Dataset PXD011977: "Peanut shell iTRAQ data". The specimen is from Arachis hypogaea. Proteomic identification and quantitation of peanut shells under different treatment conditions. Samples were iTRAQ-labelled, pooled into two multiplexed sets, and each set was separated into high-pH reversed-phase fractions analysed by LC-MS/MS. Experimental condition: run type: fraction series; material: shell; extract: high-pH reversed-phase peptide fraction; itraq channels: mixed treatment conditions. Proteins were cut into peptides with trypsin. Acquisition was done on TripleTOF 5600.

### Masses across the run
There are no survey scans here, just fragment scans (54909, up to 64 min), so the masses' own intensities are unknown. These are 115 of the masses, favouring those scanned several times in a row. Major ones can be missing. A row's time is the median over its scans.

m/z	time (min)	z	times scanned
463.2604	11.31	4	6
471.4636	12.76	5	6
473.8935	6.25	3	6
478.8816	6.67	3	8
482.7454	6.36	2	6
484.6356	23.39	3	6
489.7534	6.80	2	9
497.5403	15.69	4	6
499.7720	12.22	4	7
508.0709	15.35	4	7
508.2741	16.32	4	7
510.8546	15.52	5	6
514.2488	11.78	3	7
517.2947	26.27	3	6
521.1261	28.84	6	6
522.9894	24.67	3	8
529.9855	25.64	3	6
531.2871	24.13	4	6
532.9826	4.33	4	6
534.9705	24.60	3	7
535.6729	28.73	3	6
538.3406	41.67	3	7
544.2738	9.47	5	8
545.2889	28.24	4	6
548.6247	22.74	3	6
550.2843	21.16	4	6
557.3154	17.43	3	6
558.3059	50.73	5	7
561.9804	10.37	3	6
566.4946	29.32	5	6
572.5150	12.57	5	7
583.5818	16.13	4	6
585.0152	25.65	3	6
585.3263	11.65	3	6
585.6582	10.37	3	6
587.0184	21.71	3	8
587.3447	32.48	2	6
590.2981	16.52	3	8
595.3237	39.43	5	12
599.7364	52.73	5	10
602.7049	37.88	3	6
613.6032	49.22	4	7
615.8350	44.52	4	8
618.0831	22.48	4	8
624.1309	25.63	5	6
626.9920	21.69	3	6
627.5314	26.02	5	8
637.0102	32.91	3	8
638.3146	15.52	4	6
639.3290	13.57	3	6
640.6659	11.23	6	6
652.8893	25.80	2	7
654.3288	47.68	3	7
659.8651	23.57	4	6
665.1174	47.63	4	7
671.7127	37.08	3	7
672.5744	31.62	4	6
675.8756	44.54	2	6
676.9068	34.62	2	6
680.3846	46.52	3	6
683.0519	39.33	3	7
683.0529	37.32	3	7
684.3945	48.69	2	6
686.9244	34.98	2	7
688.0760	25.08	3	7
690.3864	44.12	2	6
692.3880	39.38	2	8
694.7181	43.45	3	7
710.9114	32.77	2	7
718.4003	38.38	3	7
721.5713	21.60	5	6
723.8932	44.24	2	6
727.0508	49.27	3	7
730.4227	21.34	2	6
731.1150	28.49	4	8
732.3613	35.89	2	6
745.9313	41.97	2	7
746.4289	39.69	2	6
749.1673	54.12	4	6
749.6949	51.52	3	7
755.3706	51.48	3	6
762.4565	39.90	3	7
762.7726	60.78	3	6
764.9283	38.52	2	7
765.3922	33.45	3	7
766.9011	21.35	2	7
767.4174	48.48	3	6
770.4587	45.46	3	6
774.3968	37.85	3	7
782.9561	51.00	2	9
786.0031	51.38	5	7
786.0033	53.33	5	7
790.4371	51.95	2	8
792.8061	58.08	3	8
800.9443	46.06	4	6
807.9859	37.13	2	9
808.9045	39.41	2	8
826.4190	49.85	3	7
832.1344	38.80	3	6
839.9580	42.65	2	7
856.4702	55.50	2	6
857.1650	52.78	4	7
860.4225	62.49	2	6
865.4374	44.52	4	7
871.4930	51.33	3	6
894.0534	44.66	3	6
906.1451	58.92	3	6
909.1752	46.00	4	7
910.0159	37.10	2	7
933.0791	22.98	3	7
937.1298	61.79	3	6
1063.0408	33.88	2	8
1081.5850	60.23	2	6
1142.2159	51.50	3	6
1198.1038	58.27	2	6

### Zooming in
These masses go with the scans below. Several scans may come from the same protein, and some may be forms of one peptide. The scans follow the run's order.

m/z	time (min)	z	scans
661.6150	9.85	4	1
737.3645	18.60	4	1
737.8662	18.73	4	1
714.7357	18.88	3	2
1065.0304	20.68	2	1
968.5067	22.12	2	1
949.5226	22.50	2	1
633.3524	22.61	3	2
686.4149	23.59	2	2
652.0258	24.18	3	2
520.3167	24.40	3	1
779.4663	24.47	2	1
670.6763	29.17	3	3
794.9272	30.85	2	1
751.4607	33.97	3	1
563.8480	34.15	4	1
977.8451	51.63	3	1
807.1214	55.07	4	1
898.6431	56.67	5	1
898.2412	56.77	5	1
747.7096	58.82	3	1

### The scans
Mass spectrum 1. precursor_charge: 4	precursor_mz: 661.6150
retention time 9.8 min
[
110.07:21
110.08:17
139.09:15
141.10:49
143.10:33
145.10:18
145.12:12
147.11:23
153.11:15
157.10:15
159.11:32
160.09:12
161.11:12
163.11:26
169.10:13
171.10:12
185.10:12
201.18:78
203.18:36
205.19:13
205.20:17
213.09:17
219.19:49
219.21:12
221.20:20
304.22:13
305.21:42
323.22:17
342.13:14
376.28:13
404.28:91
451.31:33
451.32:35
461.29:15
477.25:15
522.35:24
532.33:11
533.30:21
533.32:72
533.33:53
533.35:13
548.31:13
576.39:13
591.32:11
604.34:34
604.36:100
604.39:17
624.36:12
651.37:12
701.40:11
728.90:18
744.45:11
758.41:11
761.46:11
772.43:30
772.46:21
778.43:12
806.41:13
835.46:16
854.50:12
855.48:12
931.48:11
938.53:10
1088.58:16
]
Peak labels: 305.21 -> tag ion; 376.28 -> a1; 404.28 -> b1; 451.32 -> y1; 522.35 -> y2; 533.32 -> b2; 604.36 -> b3; 701.40 -> b4; 728.90 -> y7++; 744.45 -> a5; 772.46 -> b5; 778.43 -> y8++; 806.41 -> int K[+304.2054]DEE; 835.46 -> y9++; 855.48 -> b6-H2O; 1088.58 -> b8
Proposed peptides: {"[+304.2054]-VEAPATTNVK[+304.2054]DEEEAK[+304.2054]": "confident, 99%"}
Protein: Protein TIC 40, chloroplastic (Ahy_B01g051547, A0A445AM53)

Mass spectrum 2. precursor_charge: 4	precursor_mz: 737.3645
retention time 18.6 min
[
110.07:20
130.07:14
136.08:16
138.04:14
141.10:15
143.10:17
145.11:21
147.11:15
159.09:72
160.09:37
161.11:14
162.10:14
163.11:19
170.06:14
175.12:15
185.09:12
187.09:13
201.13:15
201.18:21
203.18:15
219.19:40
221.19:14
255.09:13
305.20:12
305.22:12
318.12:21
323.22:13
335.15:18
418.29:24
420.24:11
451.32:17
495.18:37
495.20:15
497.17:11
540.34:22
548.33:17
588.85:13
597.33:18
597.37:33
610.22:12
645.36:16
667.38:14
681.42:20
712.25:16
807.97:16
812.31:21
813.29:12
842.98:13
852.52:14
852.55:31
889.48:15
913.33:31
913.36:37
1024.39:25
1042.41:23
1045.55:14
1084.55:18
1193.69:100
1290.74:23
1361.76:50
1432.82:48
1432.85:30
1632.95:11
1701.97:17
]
Peak labels: 159.09 -> imm(W); 175.12 -> y1; 318.12 -> y2-NH3; 335.15 -> y2; 495.18 -> y3; 540.34 -> b4++; 588.85 -> b5-NH3++; 681.42 -> b7++; 807.97 -> b10-H2O++; 812.31 -> y6; 852.55 -> b2; 913.36 -> y7; 1024.39 -> y8-NH3; 1193.69 -> b5; 1290.74 -> b6; 1432.85 -> b8; 1632.95 -> b10; 1701.97 -> b11-H2O
Proposed peptides: {"[+304.2054]-K[+304.2054]DLNNPAALSSWQTTTDC[+57.0215]C[+57.0215]R": "fairly confident, 95%"}
Protein: a variant or close relative of Leucine-rich repeat-containing N-terminal plant-type domain-containing protein (Ahy_B03g062141, A0A444ZT34)

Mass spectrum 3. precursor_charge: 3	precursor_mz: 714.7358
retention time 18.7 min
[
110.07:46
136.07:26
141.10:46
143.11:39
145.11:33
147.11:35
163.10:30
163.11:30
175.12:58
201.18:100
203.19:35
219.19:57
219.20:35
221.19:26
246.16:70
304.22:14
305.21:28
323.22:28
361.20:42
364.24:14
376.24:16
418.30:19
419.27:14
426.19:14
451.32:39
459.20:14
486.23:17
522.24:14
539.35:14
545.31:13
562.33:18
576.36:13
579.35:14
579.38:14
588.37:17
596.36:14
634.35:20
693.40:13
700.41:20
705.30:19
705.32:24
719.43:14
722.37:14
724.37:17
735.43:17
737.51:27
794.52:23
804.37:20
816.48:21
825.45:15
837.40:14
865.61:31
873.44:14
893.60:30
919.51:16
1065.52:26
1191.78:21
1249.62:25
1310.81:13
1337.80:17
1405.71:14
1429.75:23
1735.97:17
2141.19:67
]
Peak labels: 175.12 -> y1; 246.16 -> y2; 305.21 -> tag ion; 705.32 -> y6; 737.51 -> b1; 794.52 -> b2; 865.61 -> a3; 893.60 -> b3; 1191.78 -> b6; 1249.62 -> y11; 1405.71 -> y13
Proposed peptides: {"[+304.2054]-K[+304.2054]GVAINFVTQDDAR": "confident, 99%"}
Protein: RNA helicase (Ahy_B09g095296, A0A444XDG9)

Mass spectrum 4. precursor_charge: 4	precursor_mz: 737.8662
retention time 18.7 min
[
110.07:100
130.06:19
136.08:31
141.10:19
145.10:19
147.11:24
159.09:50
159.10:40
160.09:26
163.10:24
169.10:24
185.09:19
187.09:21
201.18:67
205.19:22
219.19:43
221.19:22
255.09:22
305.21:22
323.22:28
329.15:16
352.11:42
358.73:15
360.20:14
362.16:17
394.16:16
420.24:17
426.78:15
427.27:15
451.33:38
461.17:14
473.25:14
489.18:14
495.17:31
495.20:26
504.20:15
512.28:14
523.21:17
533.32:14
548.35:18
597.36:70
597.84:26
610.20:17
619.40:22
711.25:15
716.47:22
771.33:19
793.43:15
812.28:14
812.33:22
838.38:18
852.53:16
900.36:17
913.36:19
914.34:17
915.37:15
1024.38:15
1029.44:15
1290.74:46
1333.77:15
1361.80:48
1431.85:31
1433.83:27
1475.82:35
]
Peak labels: 159.09 -> imm(W); 305.21 -> tag ion; 426.78 -> b2++; 597.36 -> b5++; 610.20 -> y4; 711.25 -> y5; 852.53 -> b2; 913.36 -> y7; 1024.38 -> y8-NH3; 1290.74 -> b6; 1361.80 -> b7
Proposed peptides: {"[+304.2054]-K[+304.2054]DLNNPAALSSWQTTTDC[+57.0215]C[+57.0215]R via the M+2 peak": "doubtful, 35%"}
Protein: a variant or close relative of Leucine-rich repeat-containing N-terminal plant-type domain-containing protein (Ahy_B03g062141, A0A444ZT34), if the peptide is right

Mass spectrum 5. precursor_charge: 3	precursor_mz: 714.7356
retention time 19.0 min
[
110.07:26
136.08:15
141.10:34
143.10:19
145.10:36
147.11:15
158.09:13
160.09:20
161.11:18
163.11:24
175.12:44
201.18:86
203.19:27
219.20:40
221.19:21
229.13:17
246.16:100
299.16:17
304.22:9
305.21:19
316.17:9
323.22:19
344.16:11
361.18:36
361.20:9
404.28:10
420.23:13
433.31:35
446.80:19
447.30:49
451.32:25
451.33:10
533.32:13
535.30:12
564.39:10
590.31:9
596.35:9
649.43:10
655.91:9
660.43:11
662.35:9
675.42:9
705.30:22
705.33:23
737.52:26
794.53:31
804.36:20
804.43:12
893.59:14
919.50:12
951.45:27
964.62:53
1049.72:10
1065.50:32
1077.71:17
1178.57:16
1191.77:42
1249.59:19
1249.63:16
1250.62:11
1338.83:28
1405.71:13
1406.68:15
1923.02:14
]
The same precursor as scan 3 and at about the same time. Recurring here: that scan's b2, b3, b6, y1, y2, y6, y11 and y13.
Peak labels: 158.09 -> y1-NH3; 175.12 -> y1; 229.13 -> y2-NH3; 246.16 -> y2; 344.16 -> y3-NH3; 361.18 -> y3; 447.30 -> b3++; 705.30 -> y6; 737.52 -> b1; 794.53 -> b2; 893.59 -> b3; 951.45 -> y8; 964.62 -> b4; 1065.50 -> y9; 1077.71 -> b5; 1178.57 -> y10; 1191.77 -> b6; 1249.63 -> y11; 1338.83 -> b7; 1405.71 -> y13
Proposed peptides: {"[+304.2054]-K[+304.2054]GVAINFVTQDDAR": "confident, 99%"}
Protein: RNA helicase (Ahy_B09g095296, A0A444XDG9)

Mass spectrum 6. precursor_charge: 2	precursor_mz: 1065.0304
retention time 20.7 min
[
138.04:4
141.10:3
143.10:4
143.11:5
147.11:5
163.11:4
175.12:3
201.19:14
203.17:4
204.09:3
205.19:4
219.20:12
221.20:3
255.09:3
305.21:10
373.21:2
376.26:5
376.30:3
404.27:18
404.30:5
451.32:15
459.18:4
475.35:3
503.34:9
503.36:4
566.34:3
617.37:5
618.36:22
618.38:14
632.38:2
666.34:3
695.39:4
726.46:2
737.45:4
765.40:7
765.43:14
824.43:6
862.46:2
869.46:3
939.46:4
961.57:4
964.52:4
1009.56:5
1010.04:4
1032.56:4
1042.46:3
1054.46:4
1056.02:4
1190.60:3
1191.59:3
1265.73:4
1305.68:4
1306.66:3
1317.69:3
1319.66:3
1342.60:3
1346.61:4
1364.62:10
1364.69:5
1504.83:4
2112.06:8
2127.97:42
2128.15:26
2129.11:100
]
Peak labels: 305.21 -> tag ion; 451.32 -> y1; 475.35 -> a2; 566.34 -> y2; 618.38 -> b3; 695.39 -> y3; 737.45 -> a4; 765.43 -> b4; 824.43 -> y4; 939.46 -> y5; 961.57 -> b6; 1305.68 -> b9
Proposed peptides: {"[+304.2054]-VVDFPVNDDEEDK[+304.2054]": "fairly confident, 90%"}
Protein: Protein KAKU4 (Ahy_B08g089639, A0A444XYE4)

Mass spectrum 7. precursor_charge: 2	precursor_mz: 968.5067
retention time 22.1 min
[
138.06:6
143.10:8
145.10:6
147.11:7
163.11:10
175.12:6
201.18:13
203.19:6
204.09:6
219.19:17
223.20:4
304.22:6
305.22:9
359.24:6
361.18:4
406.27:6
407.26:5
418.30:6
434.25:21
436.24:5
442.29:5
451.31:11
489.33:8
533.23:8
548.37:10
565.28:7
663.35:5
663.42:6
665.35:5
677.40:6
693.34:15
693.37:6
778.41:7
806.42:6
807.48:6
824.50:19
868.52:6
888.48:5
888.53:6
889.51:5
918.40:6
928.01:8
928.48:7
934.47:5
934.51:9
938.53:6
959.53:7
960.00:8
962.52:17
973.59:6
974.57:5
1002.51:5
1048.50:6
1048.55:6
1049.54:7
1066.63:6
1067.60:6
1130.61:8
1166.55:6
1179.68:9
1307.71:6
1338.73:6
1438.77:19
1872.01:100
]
Peak labels: 175.12 -> y1; 305.22 -> tag ion; 359.24 -> y3; 406.27 -> a1; 434.25 -> b1; 436.24 -> y8-NH3++; 665.35 -> a3; 693.34 -> b3; 806.42 -> b4; 888.48 -> y8; 934.51 -> b5; 959.53 -> prec-H2O++; 960.00 -> prec-NH3++; 1048.55 -> b6; 1130.61 -> y10
Proposed peptides: {"[+304.2054]-EMQIQNPTAIM[+15.9949]IAR": "confident, 99%"}
Protein: T-complex protein 1 subunit zeta (Ahy_A04g017088, A0A445D9Y2)

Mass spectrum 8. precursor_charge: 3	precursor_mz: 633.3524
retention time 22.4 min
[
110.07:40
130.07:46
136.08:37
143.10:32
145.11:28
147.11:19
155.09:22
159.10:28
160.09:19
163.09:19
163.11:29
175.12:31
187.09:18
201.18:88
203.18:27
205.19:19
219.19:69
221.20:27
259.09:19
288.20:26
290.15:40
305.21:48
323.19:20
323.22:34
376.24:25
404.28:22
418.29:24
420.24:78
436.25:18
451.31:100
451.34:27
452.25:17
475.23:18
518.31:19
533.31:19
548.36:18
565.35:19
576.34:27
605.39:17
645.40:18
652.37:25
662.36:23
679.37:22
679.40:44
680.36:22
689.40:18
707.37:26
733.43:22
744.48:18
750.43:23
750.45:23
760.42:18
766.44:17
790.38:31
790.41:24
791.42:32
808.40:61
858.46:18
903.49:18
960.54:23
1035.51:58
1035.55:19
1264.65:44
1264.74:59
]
Peak labels: 305.21 -> tag ion; 420.24 -> b1; 451.31 -> y1; 565.35 -> y2; 679.37 -> a3; 679.40 -> y3; 689.40 -> y9++; 707.37 -> b3; 733.43 -> y4-NH3; 750.45 -> y4; 790.41 -> b4-H2O; 808.40 -> b4; 903.49 -> b5-H2O; 960.54 -> y6-NH3; 1035.55 -> b6
Proposed peptides: {"[+304.2054]-DTWTINLANNK[+304.2054]": "confident, 99%"}
Protein: a variant or close relative of Leucine-rich repeat-containing N-terminal plant-type domain-containing protein (Ahy_B03g062141, A0A444ZT34)

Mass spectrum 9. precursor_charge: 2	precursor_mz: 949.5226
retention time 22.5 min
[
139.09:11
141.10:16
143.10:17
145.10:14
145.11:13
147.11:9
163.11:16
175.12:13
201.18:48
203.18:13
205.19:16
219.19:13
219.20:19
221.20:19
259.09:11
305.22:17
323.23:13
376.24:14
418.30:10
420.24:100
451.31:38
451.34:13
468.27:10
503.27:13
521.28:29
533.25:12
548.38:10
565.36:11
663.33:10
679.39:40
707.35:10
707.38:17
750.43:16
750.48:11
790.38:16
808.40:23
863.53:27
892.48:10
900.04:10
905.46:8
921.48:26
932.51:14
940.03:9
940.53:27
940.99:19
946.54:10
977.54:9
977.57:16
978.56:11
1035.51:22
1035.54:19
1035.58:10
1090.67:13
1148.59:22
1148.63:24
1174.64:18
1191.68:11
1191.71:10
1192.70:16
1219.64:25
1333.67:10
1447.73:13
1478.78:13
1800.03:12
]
Same neutral mass as scan 8, in a different charge state and at about the same time. Recurring here: scan 8's b1, b3, b4, b6, y1 and y2.
Peak labels: 420.24 -> b1; 451.31 -> y1; 503.27 -> b2-H2O; 521.28 -> b2; 565.36 -> y2; 679.39 -> a3; 707.38 -> b3; 750.43 -> y4; 790.38 -> b4-H2O; 808.40 -> b4; 863.53 -> y5; 921.48 -> b5; 940.53 -> prec-H2O++; 977.57 -> y6; 1035.54 -> b6; 1090.67 -> y7; 1148.63 -> b7; 1174.64 -> y8-NH3; 1191.71 -> y8; 1219.64 -> b8; 1447.73 -> b10
Proposed peptides: {"[+304.2054]-DTWTINLANNK[+304.2054]": "confident, 99%"}
Protein: a variant or close relative of Leucine-rich repeat-containing N-terminal plant-type domain-containing protein (Ahy_B03g062141, A0A444ZT34)

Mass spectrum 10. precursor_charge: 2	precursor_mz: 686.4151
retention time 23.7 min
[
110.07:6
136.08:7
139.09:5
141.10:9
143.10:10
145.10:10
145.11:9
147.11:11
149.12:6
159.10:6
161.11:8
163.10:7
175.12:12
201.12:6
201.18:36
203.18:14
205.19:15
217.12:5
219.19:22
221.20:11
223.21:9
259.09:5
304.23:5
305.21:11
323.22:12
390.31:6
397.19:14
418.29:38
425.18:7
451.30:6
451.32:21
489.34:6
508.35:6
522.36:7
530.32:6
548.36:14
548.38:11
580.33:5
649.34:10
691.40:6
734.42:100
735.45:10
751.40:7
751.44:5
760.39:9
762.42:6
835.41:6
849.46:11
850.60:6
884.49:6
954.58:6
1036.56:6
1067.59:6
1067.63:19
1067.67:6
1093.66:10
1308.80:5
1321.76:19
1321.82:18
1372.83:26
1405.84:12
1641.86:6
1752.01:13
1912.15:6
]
Peak labels: 390.31 -> a1; 451.32 -> y1; 489.34 -> b2; 508.35 -> y2; 751.44 -> b4; 954.58 -> y6
Proposed peptides: {"[+304.2054]-LAFDLGK[+304.2054]": "fairly confident, 85%"}
Protein: Leucine-rich repeat-containing N-terminal plant-type domain-containing protein (Ahy_B03g062141, A0A444ZT34)

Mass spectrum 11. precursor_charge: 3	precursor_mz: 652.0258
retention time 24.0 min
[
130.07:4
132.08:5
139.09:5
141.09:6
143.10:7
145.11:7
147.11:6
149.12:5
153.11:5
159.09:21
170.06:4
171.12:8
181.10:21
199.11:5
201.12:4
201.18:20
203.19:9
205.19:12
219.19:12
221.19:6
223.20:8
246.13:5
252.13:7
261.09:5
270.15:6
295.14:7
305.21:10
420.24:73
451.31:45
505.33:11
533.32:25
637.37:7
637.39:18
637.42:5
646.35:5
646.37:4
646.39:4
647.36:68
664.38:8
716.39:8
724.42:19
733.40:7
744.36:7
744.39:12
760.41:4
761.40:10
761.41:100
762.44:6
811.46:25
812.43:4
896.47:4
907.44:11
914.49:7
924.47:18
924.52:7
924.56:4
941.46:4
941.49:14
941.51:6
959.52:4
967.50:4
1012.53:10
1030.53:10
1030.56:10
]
Peak labels: 159.09 -> imm(W); 201.12 -> int LS; 252.13 -> int PTA-H2O; 270.15 -> int PTA; 305.21 -> tag ion; 420.24 -> b1; 451.31 -> y1; 505.33 -> a2; 533.32 -> b2; 637.39 -> y2; 646.35 -> prec-NH3+++; 647.36 -> b3; 724.42 -> y3; 761.41 -> b4; 811.46 -> y4; 941.51 -> b6-H2O; 1012.53 -> b7-H2O
Proposed peptides: {"[+304.2054]-DLNNPTALSSWK[+304.2054]": "confident, 99%"}
Protein: Leucine-rich repeat-containing N-terminal plant-type domain-containing protein (Ahy_B03g062141, A0A444ZT34)

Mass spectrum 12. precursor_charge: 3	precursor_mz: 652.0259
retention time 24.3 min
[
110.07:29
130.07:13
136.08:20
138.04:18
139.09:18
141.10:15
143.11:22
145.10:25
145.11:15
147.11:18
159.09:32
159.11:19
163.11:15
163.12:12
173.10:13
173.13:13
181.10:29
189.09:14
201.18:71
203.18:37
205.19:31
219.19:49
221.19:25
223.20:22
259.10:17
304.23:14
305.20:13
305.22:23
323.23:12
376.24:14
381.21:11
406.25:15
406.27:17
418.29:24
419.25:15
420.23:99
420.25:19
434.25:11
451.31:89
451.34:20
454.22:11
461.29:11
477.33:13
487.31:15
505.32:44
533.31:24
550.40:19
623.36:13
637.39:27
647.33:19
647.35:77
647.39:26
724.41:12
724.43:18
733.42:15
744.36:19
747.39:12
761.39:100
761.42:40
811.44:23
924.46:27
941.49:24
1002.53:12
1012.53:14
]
The same precursor as scan 11 and at about the same time. The peaks in common include that scan's b1, b2, b3, y1, y2 and y4.
Peak labels: 159.09 -> imm(W); 420.23 -> b1; 451.31 -> y1; 505.32 -> a2; 533.31 -> b2; 637.39 -> y2; 647.35 -> b3; 744.36 -> b4-NH3; 811.44 -> y4; 941.49 -> b6-H2O
Proposed peptides: {"[+304.2054]-DLNNPTALSSWK[+304.2054]": "confident, 99%"}
Protein: Leucine-rich repeat-containing N-terminal plant-type domain-containing protein (Ahy_B03g062141, A0A444ZT34)

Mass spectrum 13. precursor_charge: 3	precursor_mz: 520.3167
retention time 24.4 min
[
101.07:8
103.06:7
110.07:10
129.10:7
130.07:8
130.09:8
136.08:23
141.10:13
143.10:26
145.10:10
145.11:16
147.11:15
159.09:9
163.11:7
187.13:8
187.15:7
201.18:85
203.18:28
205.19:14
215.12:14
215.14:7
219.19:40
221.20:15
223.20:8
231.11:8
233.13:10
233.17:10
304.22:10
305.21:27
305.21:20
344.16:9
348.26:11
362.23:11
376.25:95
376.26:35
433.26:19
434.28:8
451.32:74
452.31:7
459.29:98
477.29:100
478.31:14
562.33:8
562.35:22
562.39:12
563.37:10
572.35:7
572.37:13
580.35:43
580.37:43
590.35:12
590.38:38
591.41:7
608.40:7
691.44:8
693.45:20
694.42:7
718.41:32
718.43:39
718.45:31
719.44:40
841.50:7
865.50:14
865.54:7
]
Peak labels: 305.21 -> tag ion; 348.26 -> a1; 376.25 -> b1; 434.28 -> y1-NH3; 451.32 -> y1; 459.29 -> b2-H2O; 477.29 -> b2; 562.35 -> y2-H2O; 562.39 -> a3; 572.37 -> b3-H2O; 580.37 -> y2; 590.38 -> b3; 693.45 -> y3; 718.43 -> b4; 719.44 -> b4 iso1; 865.50 -> b5
Proposed peptides: {"[+304.2054]-ATLQFLEK[+304.2054] via the M+1 peak": "confident, 99%"}
Protein: T-complex protein 1 subunit zeta (Ahy_A04g017088, A0A445D9Y2)

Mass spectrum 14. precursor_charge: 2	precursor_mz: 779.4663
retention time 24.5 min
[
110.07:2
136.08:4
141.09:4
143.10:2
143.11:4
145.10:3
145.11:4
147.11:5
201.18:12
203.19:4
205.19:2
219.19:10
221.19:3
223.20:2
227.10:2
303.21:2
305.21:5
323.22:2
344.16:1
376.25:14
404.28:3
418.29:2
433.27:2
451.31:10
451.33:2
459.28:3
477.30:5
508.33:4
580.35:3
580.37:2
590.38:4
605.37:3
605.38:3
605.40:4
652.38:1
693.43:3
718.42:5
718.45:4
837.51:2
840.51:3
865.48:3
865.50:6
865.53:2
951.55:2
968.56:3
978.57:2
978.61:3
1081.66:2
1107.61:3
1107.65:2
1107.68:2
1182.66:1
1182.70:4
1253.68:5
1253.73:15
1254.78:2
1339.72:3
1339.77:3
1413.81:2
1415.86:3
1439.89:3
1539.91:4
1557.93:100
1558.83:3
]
Peak labels: 376.25 -> b1; 451.31 -> y1; 477.30 -> b2; 580.35 -> y2; 590.38 -> b3; 693.43 -> y3; 718.45 -> b4; 837.51 -> a5; 840.51 -> y4; 865.50 -> b5; 951.55 -> y5-NH3; 968.56 -> y5; 978.61 -> b6; 1081.66 -> y6; 1107.65 -> b7; 1182.70 -> y7
Proposed peptides: {"[+304.2054]-ATLQFLEK[+304.2054]": "confident, 99%"}
Protein: T-complex protein 1 subunit zeta (Ahy_A04g017088, A0A445D9Y2)

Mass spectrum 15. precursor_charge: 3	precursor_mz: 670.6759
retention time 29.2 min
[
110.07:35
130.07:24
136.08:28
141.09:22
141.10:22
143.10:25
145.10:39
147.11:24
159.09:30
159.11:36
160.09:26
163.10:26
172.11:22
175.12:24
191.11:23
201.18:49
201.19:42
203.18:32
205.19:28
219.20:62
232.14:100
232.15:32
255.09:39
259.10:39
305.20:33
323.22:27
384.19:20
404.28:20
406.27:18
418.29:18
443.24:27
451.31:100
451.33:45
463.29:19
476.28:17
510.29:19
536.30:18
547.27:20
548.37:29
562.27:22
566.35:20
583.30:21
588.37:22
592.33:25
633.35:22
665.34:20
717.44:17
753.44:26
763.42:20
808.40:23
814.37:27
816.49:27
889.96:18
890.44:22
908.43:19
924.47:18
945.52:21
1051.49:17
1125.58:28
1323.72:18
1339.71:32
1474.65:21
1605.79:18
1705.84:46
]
Peak labels: 159.09 -> imm(W); 175.12 -> y1; 232.14 -> y2; 406.27 -> b1; 443.24 -> y7++; 583.30 -> y5-NH3; 588.37 -> b3-H2O; 753.44 -> b4; 889.96 -> b12++; 1125.58 -> b7
Proposed peptides: {"[+304.2054]-TSIFQEDWVRPDGR": "tentative, 45%", "[+304.2054]-TSLFQEDWVRPDGR": "tentative, 45%"}
The I/L forms fit the peaks equally well.
Protein: Vignain (Ahy_A03g016893, A0A445E4N4)

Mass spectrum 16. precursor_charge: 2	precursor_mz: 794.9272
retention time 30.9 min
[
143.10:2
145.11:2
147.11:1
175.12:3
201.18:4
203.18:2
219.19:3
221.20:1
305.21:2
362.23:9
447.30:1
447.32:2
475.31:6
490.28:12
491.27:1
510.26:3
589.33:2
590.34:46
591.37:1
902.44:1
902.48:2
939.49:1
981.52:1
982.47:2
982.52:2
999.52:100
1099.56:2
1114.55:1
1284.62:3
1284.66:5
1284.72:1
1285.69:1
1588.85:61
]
Peak labels: 175.12 -> y1; 305.21 -> tag ion; 362.23 -> b1; 447.32 -> a2; 475.31 -> b2; 490.28 -> y4; 510.26 -> int PPSLD; 590.34 -> b3; 902.48 -> y8; 981.52 -> y9-H2O; 999.52 -> y9; 1114.55 -> y10; 1588.85 -> prec
Proposed peptides: {"[+304.2054]-GIDPPSLDMLAR": "confident, 99%"}
Protein: T-complex protein 1 subunit zeta (Ahy_A04g017088, A0A445D9Y2)

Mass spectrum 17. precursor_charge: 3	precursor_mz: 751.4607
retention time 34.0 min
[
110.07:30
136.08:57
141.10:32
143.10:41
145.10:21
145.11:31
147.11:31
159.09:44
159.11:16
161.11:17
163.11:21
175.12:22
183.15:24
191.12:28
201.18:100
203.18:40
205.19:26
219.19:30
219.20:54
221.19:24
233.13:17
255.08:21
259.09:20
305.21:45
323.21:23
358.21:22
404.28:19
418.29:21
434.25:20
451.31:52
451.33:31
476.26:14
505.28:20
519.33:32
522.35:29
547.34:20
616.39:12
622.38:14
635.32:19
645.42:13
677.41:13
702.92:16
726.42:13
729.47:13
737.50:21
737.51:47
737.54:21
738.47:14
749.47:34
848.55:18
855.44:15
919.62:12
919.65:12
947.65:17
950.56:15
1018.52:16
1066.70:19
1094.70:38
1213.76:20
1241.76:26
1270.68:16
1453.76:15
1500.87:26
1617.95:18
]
Peak labels: 136.08 -> imm(Y); 305.21 -> tag ion; 451.31 -> y1; 522.35 -> y2; 702.92 -> b6++; 737.51 -> b1; 749.47 -> y4; 848.55 -> y5; 919.65 -> a3; 947.65 -> b3; 1094.70 -> b4; 1241.76 -> b5; 1617.95 -> b8
Proposed peptides: {"[+304.2054]-K[+304.2054]PLFFYVNLAK[+304.2054]": "confident, 99%"}
Protein: DNA/RNA-binding protein Alba-like domain-containing protein (Ahy_B09g094721, A0A444XC06)

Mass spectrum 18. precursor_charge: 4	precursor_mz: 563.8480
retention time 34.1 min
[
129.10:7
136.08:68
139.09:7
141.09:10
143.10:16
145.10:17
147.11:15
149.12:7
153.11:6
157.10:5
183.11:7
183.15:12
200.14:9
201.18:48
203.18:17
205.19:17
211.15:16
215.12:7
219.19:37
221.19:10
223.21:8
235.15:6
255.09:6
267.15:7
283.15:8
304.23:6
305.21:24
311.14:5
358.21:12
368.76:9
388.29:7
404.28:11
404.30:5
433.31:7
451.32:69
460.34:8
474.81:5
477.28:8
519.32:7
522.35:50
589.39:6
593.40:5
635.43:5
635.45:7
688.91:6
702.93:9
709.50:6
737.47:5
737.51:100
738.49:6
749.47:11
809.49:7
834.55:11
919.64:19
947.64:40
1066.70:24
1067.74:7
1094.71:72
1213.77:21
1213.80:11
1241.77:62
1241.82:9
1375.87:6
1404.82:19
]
Same neutral mass as scan 17, at another charge and at about the same time. Recurring here: scan 17's b1, b3, b4, b5, b6++, y1, y2 and y4.
Peak labels: 136.08 -> imm(Y); 433.31 -> y1-H2O; 451.32 -> y1; 522.35 -> y2; 635.43 -> y3; 702.93 -> b6++; 709.50 -> a1; 737.51 -> b1; 749.47 -> y4; 809.49 -> b8++; 834.55 -> b2; 919.64 -> a3; 947.64 -> b3; 1094.71 -> b4; 1241.77 -> b5; 1404.82 -> b6
Proposed peptides: {"[+304.2054]-K[+304.2054]PLFFYVNLAK[+304.2054]": "confident, 99%"}
Protein: DNA/RNA-binding protein Alba-like domain-containing protein (Ahy_B09g094721, A0A444XC06)

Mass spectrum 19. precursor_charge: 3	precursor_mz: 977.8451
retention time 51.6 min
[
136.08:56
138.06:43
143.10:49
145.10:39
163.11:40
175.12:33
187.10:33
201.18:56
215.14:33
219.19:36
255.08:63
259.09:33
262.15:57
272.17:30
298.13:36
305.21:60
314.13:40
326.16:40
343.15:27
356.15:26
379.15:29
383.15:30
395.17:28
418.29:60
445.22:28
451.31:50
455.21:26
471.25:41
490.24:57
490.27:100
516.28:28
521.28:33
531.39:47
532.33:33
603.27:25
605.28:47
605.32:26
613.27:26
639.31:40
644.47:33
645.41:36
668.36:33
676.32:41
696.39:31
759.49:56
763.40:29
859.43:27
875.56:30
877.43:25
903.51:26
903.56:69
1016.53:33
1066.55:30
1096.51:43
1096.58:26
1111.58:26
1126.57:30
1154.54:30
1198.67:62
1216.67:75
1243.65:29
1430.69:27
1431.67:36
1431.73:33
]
Peak labels: 187.10 -> y3-H2O++; 262.15 -> y2; 305.21 -> tag ion; 314.13 -> int SPE; 418.29 -> b1; 490.27 -> y4; 531.39 -> b2; 605.28 -> y5; 644.47 -> b3; 676.32 -> y6; 759.49 -> b4; 903.56 -> b6; 1016.53 -> y9; 1126.57 -> y10-H2O; 1198.67 -> b9-H2O; 1216.67 -> b9; 1243.65 -> y11
Proposed peptides: {"[+304.2054]-IILDGSPESPVEFVQVQIAN[+0.9840]VESR": "leaning, 80%"}
Protein: D-3-phosphoglycerate dehydrogenase (Ahy_B09g099960, A0A444XV99), if the peptide is right

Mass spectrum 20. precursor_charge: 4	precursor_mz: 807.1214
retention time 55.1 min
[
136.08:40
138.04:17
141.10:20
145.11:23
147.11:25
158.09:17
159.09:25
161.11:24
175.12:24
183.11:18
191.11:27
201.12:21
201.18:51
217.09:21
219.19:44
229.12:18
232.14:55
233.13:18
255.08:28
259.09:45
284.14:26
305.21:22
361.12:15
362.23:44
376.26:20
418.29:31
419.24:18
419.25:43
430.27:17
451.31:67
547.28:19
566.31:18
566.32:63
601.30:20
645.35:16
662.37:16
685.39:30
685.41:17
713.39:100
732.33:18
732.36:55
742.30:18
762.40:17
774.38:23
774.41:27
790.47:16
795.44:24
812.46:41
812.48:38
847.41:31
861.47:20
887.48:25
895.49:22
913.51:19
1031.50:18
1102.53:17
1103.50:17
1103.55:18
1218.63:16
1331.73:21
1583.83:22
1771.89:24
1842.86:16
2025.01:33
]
Peak labels: 158.09 -> y1-NH3; 175.12 -> y1; 232.14 -> y2; 305.21 -> tag ion; 361.12 -> int DMN; 362.23 -> b1; 547.28 -> y5; 566.32 -> b3; 713.39 -> b4; 732.36 -> y7; 812.46 -> b5; 895.49 -> b6-H2O; 913.51 -> b6; 1031.50 -> y10; 1102.53 -> y11
Proposed peptides: {"[+304.2054]-GFGFVTM[+15.9949]SSETDMNDAIAALDGQSLDGR": "tentative, 55%", "[+304.2054]-GFGFVTMSSETDM[+15.9949]NDAIAALDGQSLDGR": "doubtful, 35%"}
Too few site-determining ions to place the modification firmly.
Protein: RRM domain-containing protein (Ahy_B01g054087, A0A445AT93)

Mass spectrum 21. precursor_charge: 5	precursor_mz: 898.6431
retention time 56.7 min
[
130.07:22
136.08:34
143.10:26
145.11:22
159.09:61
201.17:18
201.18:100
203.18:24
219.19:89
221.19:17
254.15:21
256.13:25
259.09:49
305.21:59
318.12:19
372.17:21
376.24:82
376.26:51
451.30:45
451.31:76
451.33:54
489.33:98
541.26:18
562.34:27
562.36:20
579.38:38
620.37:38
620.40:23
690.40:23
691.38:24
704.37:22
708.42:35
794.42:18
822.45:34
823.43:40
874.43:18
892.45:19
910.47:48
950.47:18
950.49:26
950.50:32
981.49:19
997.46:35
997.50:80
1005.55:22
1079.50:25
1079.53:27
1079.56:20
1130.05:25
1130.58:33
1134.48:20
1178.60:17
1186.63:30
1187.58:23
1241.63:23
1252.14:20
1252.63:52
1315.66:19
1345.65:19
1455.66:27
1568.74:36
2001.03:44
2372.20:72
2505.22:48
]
Peak labels: 159.09 -> imm(W); 259.09 -> int EE; 305.21 -> tag ion; 318.12 -> int MW; 372.17 -> int EEL; 376.24 -> b1; 451.31 -> y1; 489.33 -> b2; 562.34 -> y2-NH3; 579.38 -> y2; 620.37 -> b3; 690.40 -> y3-H2O; 691.38 -> y3-NH3; 708.42 -> y3; 823.43 -> y4; 892.45 -> y5-H2O; 910.47 -> y5; 950.49 -> b6; 997.50 -> y6; 1079.53 -> b7; 1130.05 -> b14++; 1186.63 -> b15++; 1241.63 -> y8; 1252.14 -> b16++; 1455.66 -> b10; 1568.74 -> b11; 2001.03 -> b12; 2372.20 -> b15
Proposed peptides: {"[+304.2054]-AIMSNEEFDNLK[+304.2054]EELMWEGSSVVMLSSDEQK[+304.2054] via the M+1 peak": "confident, 98%"}
Protein: PGR5-like protein (Ahy_A01g002316, A0A445EQI1)

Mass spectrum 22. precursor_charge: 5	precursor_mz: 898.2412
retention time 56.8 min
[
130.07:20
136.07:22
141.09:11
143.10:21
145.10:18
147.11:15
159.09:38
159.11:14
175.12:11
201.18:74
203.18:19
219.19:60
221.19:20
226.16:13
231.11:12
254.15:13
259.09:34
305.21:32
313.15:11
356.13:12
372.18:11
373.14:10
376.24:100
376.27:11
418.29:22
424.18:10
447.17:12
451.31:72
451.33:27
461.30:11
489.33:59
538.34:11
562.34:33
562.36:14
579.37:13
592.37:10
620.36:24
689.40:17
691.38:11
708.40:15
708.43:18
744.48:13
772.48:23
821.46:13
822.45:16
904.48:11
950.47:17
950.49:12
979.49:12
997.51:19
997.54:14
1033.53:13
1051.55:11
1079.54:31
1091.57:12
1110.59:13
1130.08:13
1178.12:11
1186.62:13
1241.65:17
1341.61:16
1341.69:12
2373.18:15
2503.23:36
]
Peak labels: no assignments
Proposed peptides: no peptide assigned

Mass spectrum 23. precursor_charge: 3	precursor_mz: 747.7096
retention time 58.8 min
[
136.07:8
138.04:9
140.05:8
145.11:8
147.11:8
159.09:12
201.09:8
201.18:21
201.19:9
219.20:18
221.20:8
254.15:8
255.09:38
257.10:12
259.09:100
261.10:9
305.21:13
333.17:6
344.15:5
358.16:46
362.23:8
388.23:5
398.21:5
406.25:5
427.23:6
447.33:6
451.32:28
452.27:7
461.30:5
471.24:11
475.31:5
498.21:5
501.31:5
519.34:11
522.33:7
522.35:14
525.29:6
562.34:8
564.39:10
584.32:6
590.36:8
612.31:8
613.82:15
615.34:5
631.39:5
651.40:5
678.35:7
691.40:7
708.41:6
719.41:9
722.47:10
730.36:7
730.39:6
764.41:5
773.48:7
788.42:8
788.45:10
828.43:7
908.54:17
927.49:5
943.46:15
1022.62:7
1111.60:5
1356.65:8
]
Peak labels: no assignments
Proposed peptides: no reliable match

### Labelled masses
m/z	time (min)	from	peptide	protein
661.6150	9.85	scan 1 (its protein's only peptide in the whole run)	[+304.2054]-VEAPATTNVK[+304.2054]DEEEAK[+304.2054]	Protein TIC 40, chloroplastic (A0A445AM53) (rests on one peptide)
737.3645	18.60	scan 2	[+304.2054]-K[+304.2054]DLNNPAALSSWQTTTDC[+57.0215]C[+57.0215]R	a variant or close relative of Leucine-rich repeat-containing N-terminal plant-type domain-containing protein (A0A444ZT34)
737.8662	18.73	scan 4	[+304.2054]-K[+304.2054]DLNNPAALSSWQTTTDC[+57.0215]C[+57.0215]R via the M+2 peak (only a guess)	a variant or close relative of Leucine-rich repeat-containing N-terminal plant-type domain-containing protein (A0A444ZT34), if the peptide is right
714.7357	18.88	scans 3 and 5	[+304.2054]-K[+304.2054]GVAINFVTQDDAR	RNA helicase (A0A444XDG9)
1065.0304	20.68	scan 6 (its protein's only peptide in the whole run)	[+304.2054]-VVDFPVNDDEEDK[+304.2054]	Protein KAKU4 (A0A444XYE4) (rests on one peptide)
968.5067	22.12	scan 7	[+304.2054]-EMQIQNPTAIM[+15.9949]IAR	T-complex protein 1 subunit zeta (A0A445D9Y2)
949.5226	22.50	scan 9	[+304.2054]-DTWTINLANNK[+304.2054]	a variant or close relative of Leucine-rich repeat-containing N-terminal plant-type domain-containing protein (A0A444ZT34)
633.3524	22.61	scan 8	[+304.2054]-DTWTINLANNK[+304.2054]	a variant or close relative of Leucine-rich repeat-containing N-terminal plant-type domain-containing protein (A0A444ZT34)
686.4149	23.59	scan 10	[+304.2054]-LAFDLGK[+304.2054]	Leucine-rich repeat-containing N-terminal plant-type domain-containing protein (A0A444ZT34)
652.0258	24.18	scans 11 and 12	[+304.2054]-DLNNPTALSSWK[+304.2054]	Leucine-rich repeat-containing N-terminal plant-type domain-containing protein (A0A444ZT34)
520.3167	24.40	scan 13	[+304.2054]-ATLQFLEK[+304.2054] via the M+1 peak	T-complex protein 1 subunit zeta (A0A445D9Y2)
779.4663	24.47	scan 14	[+304.2054]-ATLQFLEK[+304.2054]	T-complex protein 1 subunit zeta (A0A445D9Y2)
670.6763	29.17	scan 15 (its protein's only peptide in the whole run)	[+304.2054]-TSIFQEDWVRPDGR (I or L uncertain)	Vignain (A0A445E4N4) (rests on one peptide)
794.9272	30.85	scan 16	[+304.2054]-GIDPPSLDMLAR	T-complex protein 1 subunit zeta (A0A445D9Y2)
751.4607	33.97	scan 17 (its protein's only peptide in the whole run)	[+304.2054]-K[+304.2054]PLFFYVNLAK[+304.2054]	DNA/RNA-binding protein Alba-like domain-containing protein (A0A444XC06) (rests on one peptide)
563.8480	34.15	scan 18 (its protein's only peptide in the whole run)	[+304.2054]-K[+304.2054]PLFFYVNLAK[+304.2054]	DNA/RNA-binding protein Alba-like domain-containing protein (A0A444XC06) (rests on one peptide)
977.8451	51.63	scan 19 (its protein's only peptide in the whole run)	[+304.2054]-IILDGSPESPVEFVQVQIAN[+0.9840]VESR (uncertain)	D-3-phosphoglycerate dehydrogenase (A0A444XV99), if the peptide is right (rests on one peptide)
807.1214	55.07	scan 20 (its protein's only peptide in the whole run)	[+304.2054]-GFGFVTM[+15.9949]SSETDMNDAIAALDGQSLDGR (site uncertain)	RRM domain-containing protein (A0A445AT93) (rests on one peptide)
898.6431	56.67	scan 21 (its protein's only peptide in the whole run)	[+304.2054]-AIMSNEEFDNLK[+304.2054]EELMWEGSSVVMLSSDEQK[+304.2054] via the M+1 peak	PGR5-like protein (A0A445EQI1) (rests on one peptide)
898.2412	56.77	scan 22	not assigned	-
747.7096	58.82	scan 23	not assigned	-

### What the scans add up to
- Scans 2, 8, 9, 10, 11 and 12: 4 peptides of Leucine-rich repeat-containing N-terminal plant-type domain-containing protein (Ahy_B03g062141, A0A444ZT34) or of its close relatives. Scan 4 may belong here too.
- Scans 7, 13, 14 and 16: 3 peptides of T-complex protein 1 subunit zeta (Ahy_A04g017088, A0A445D9Y2). These scans cover residues 65-78, 128-135 and 299-310 of its 565 residues.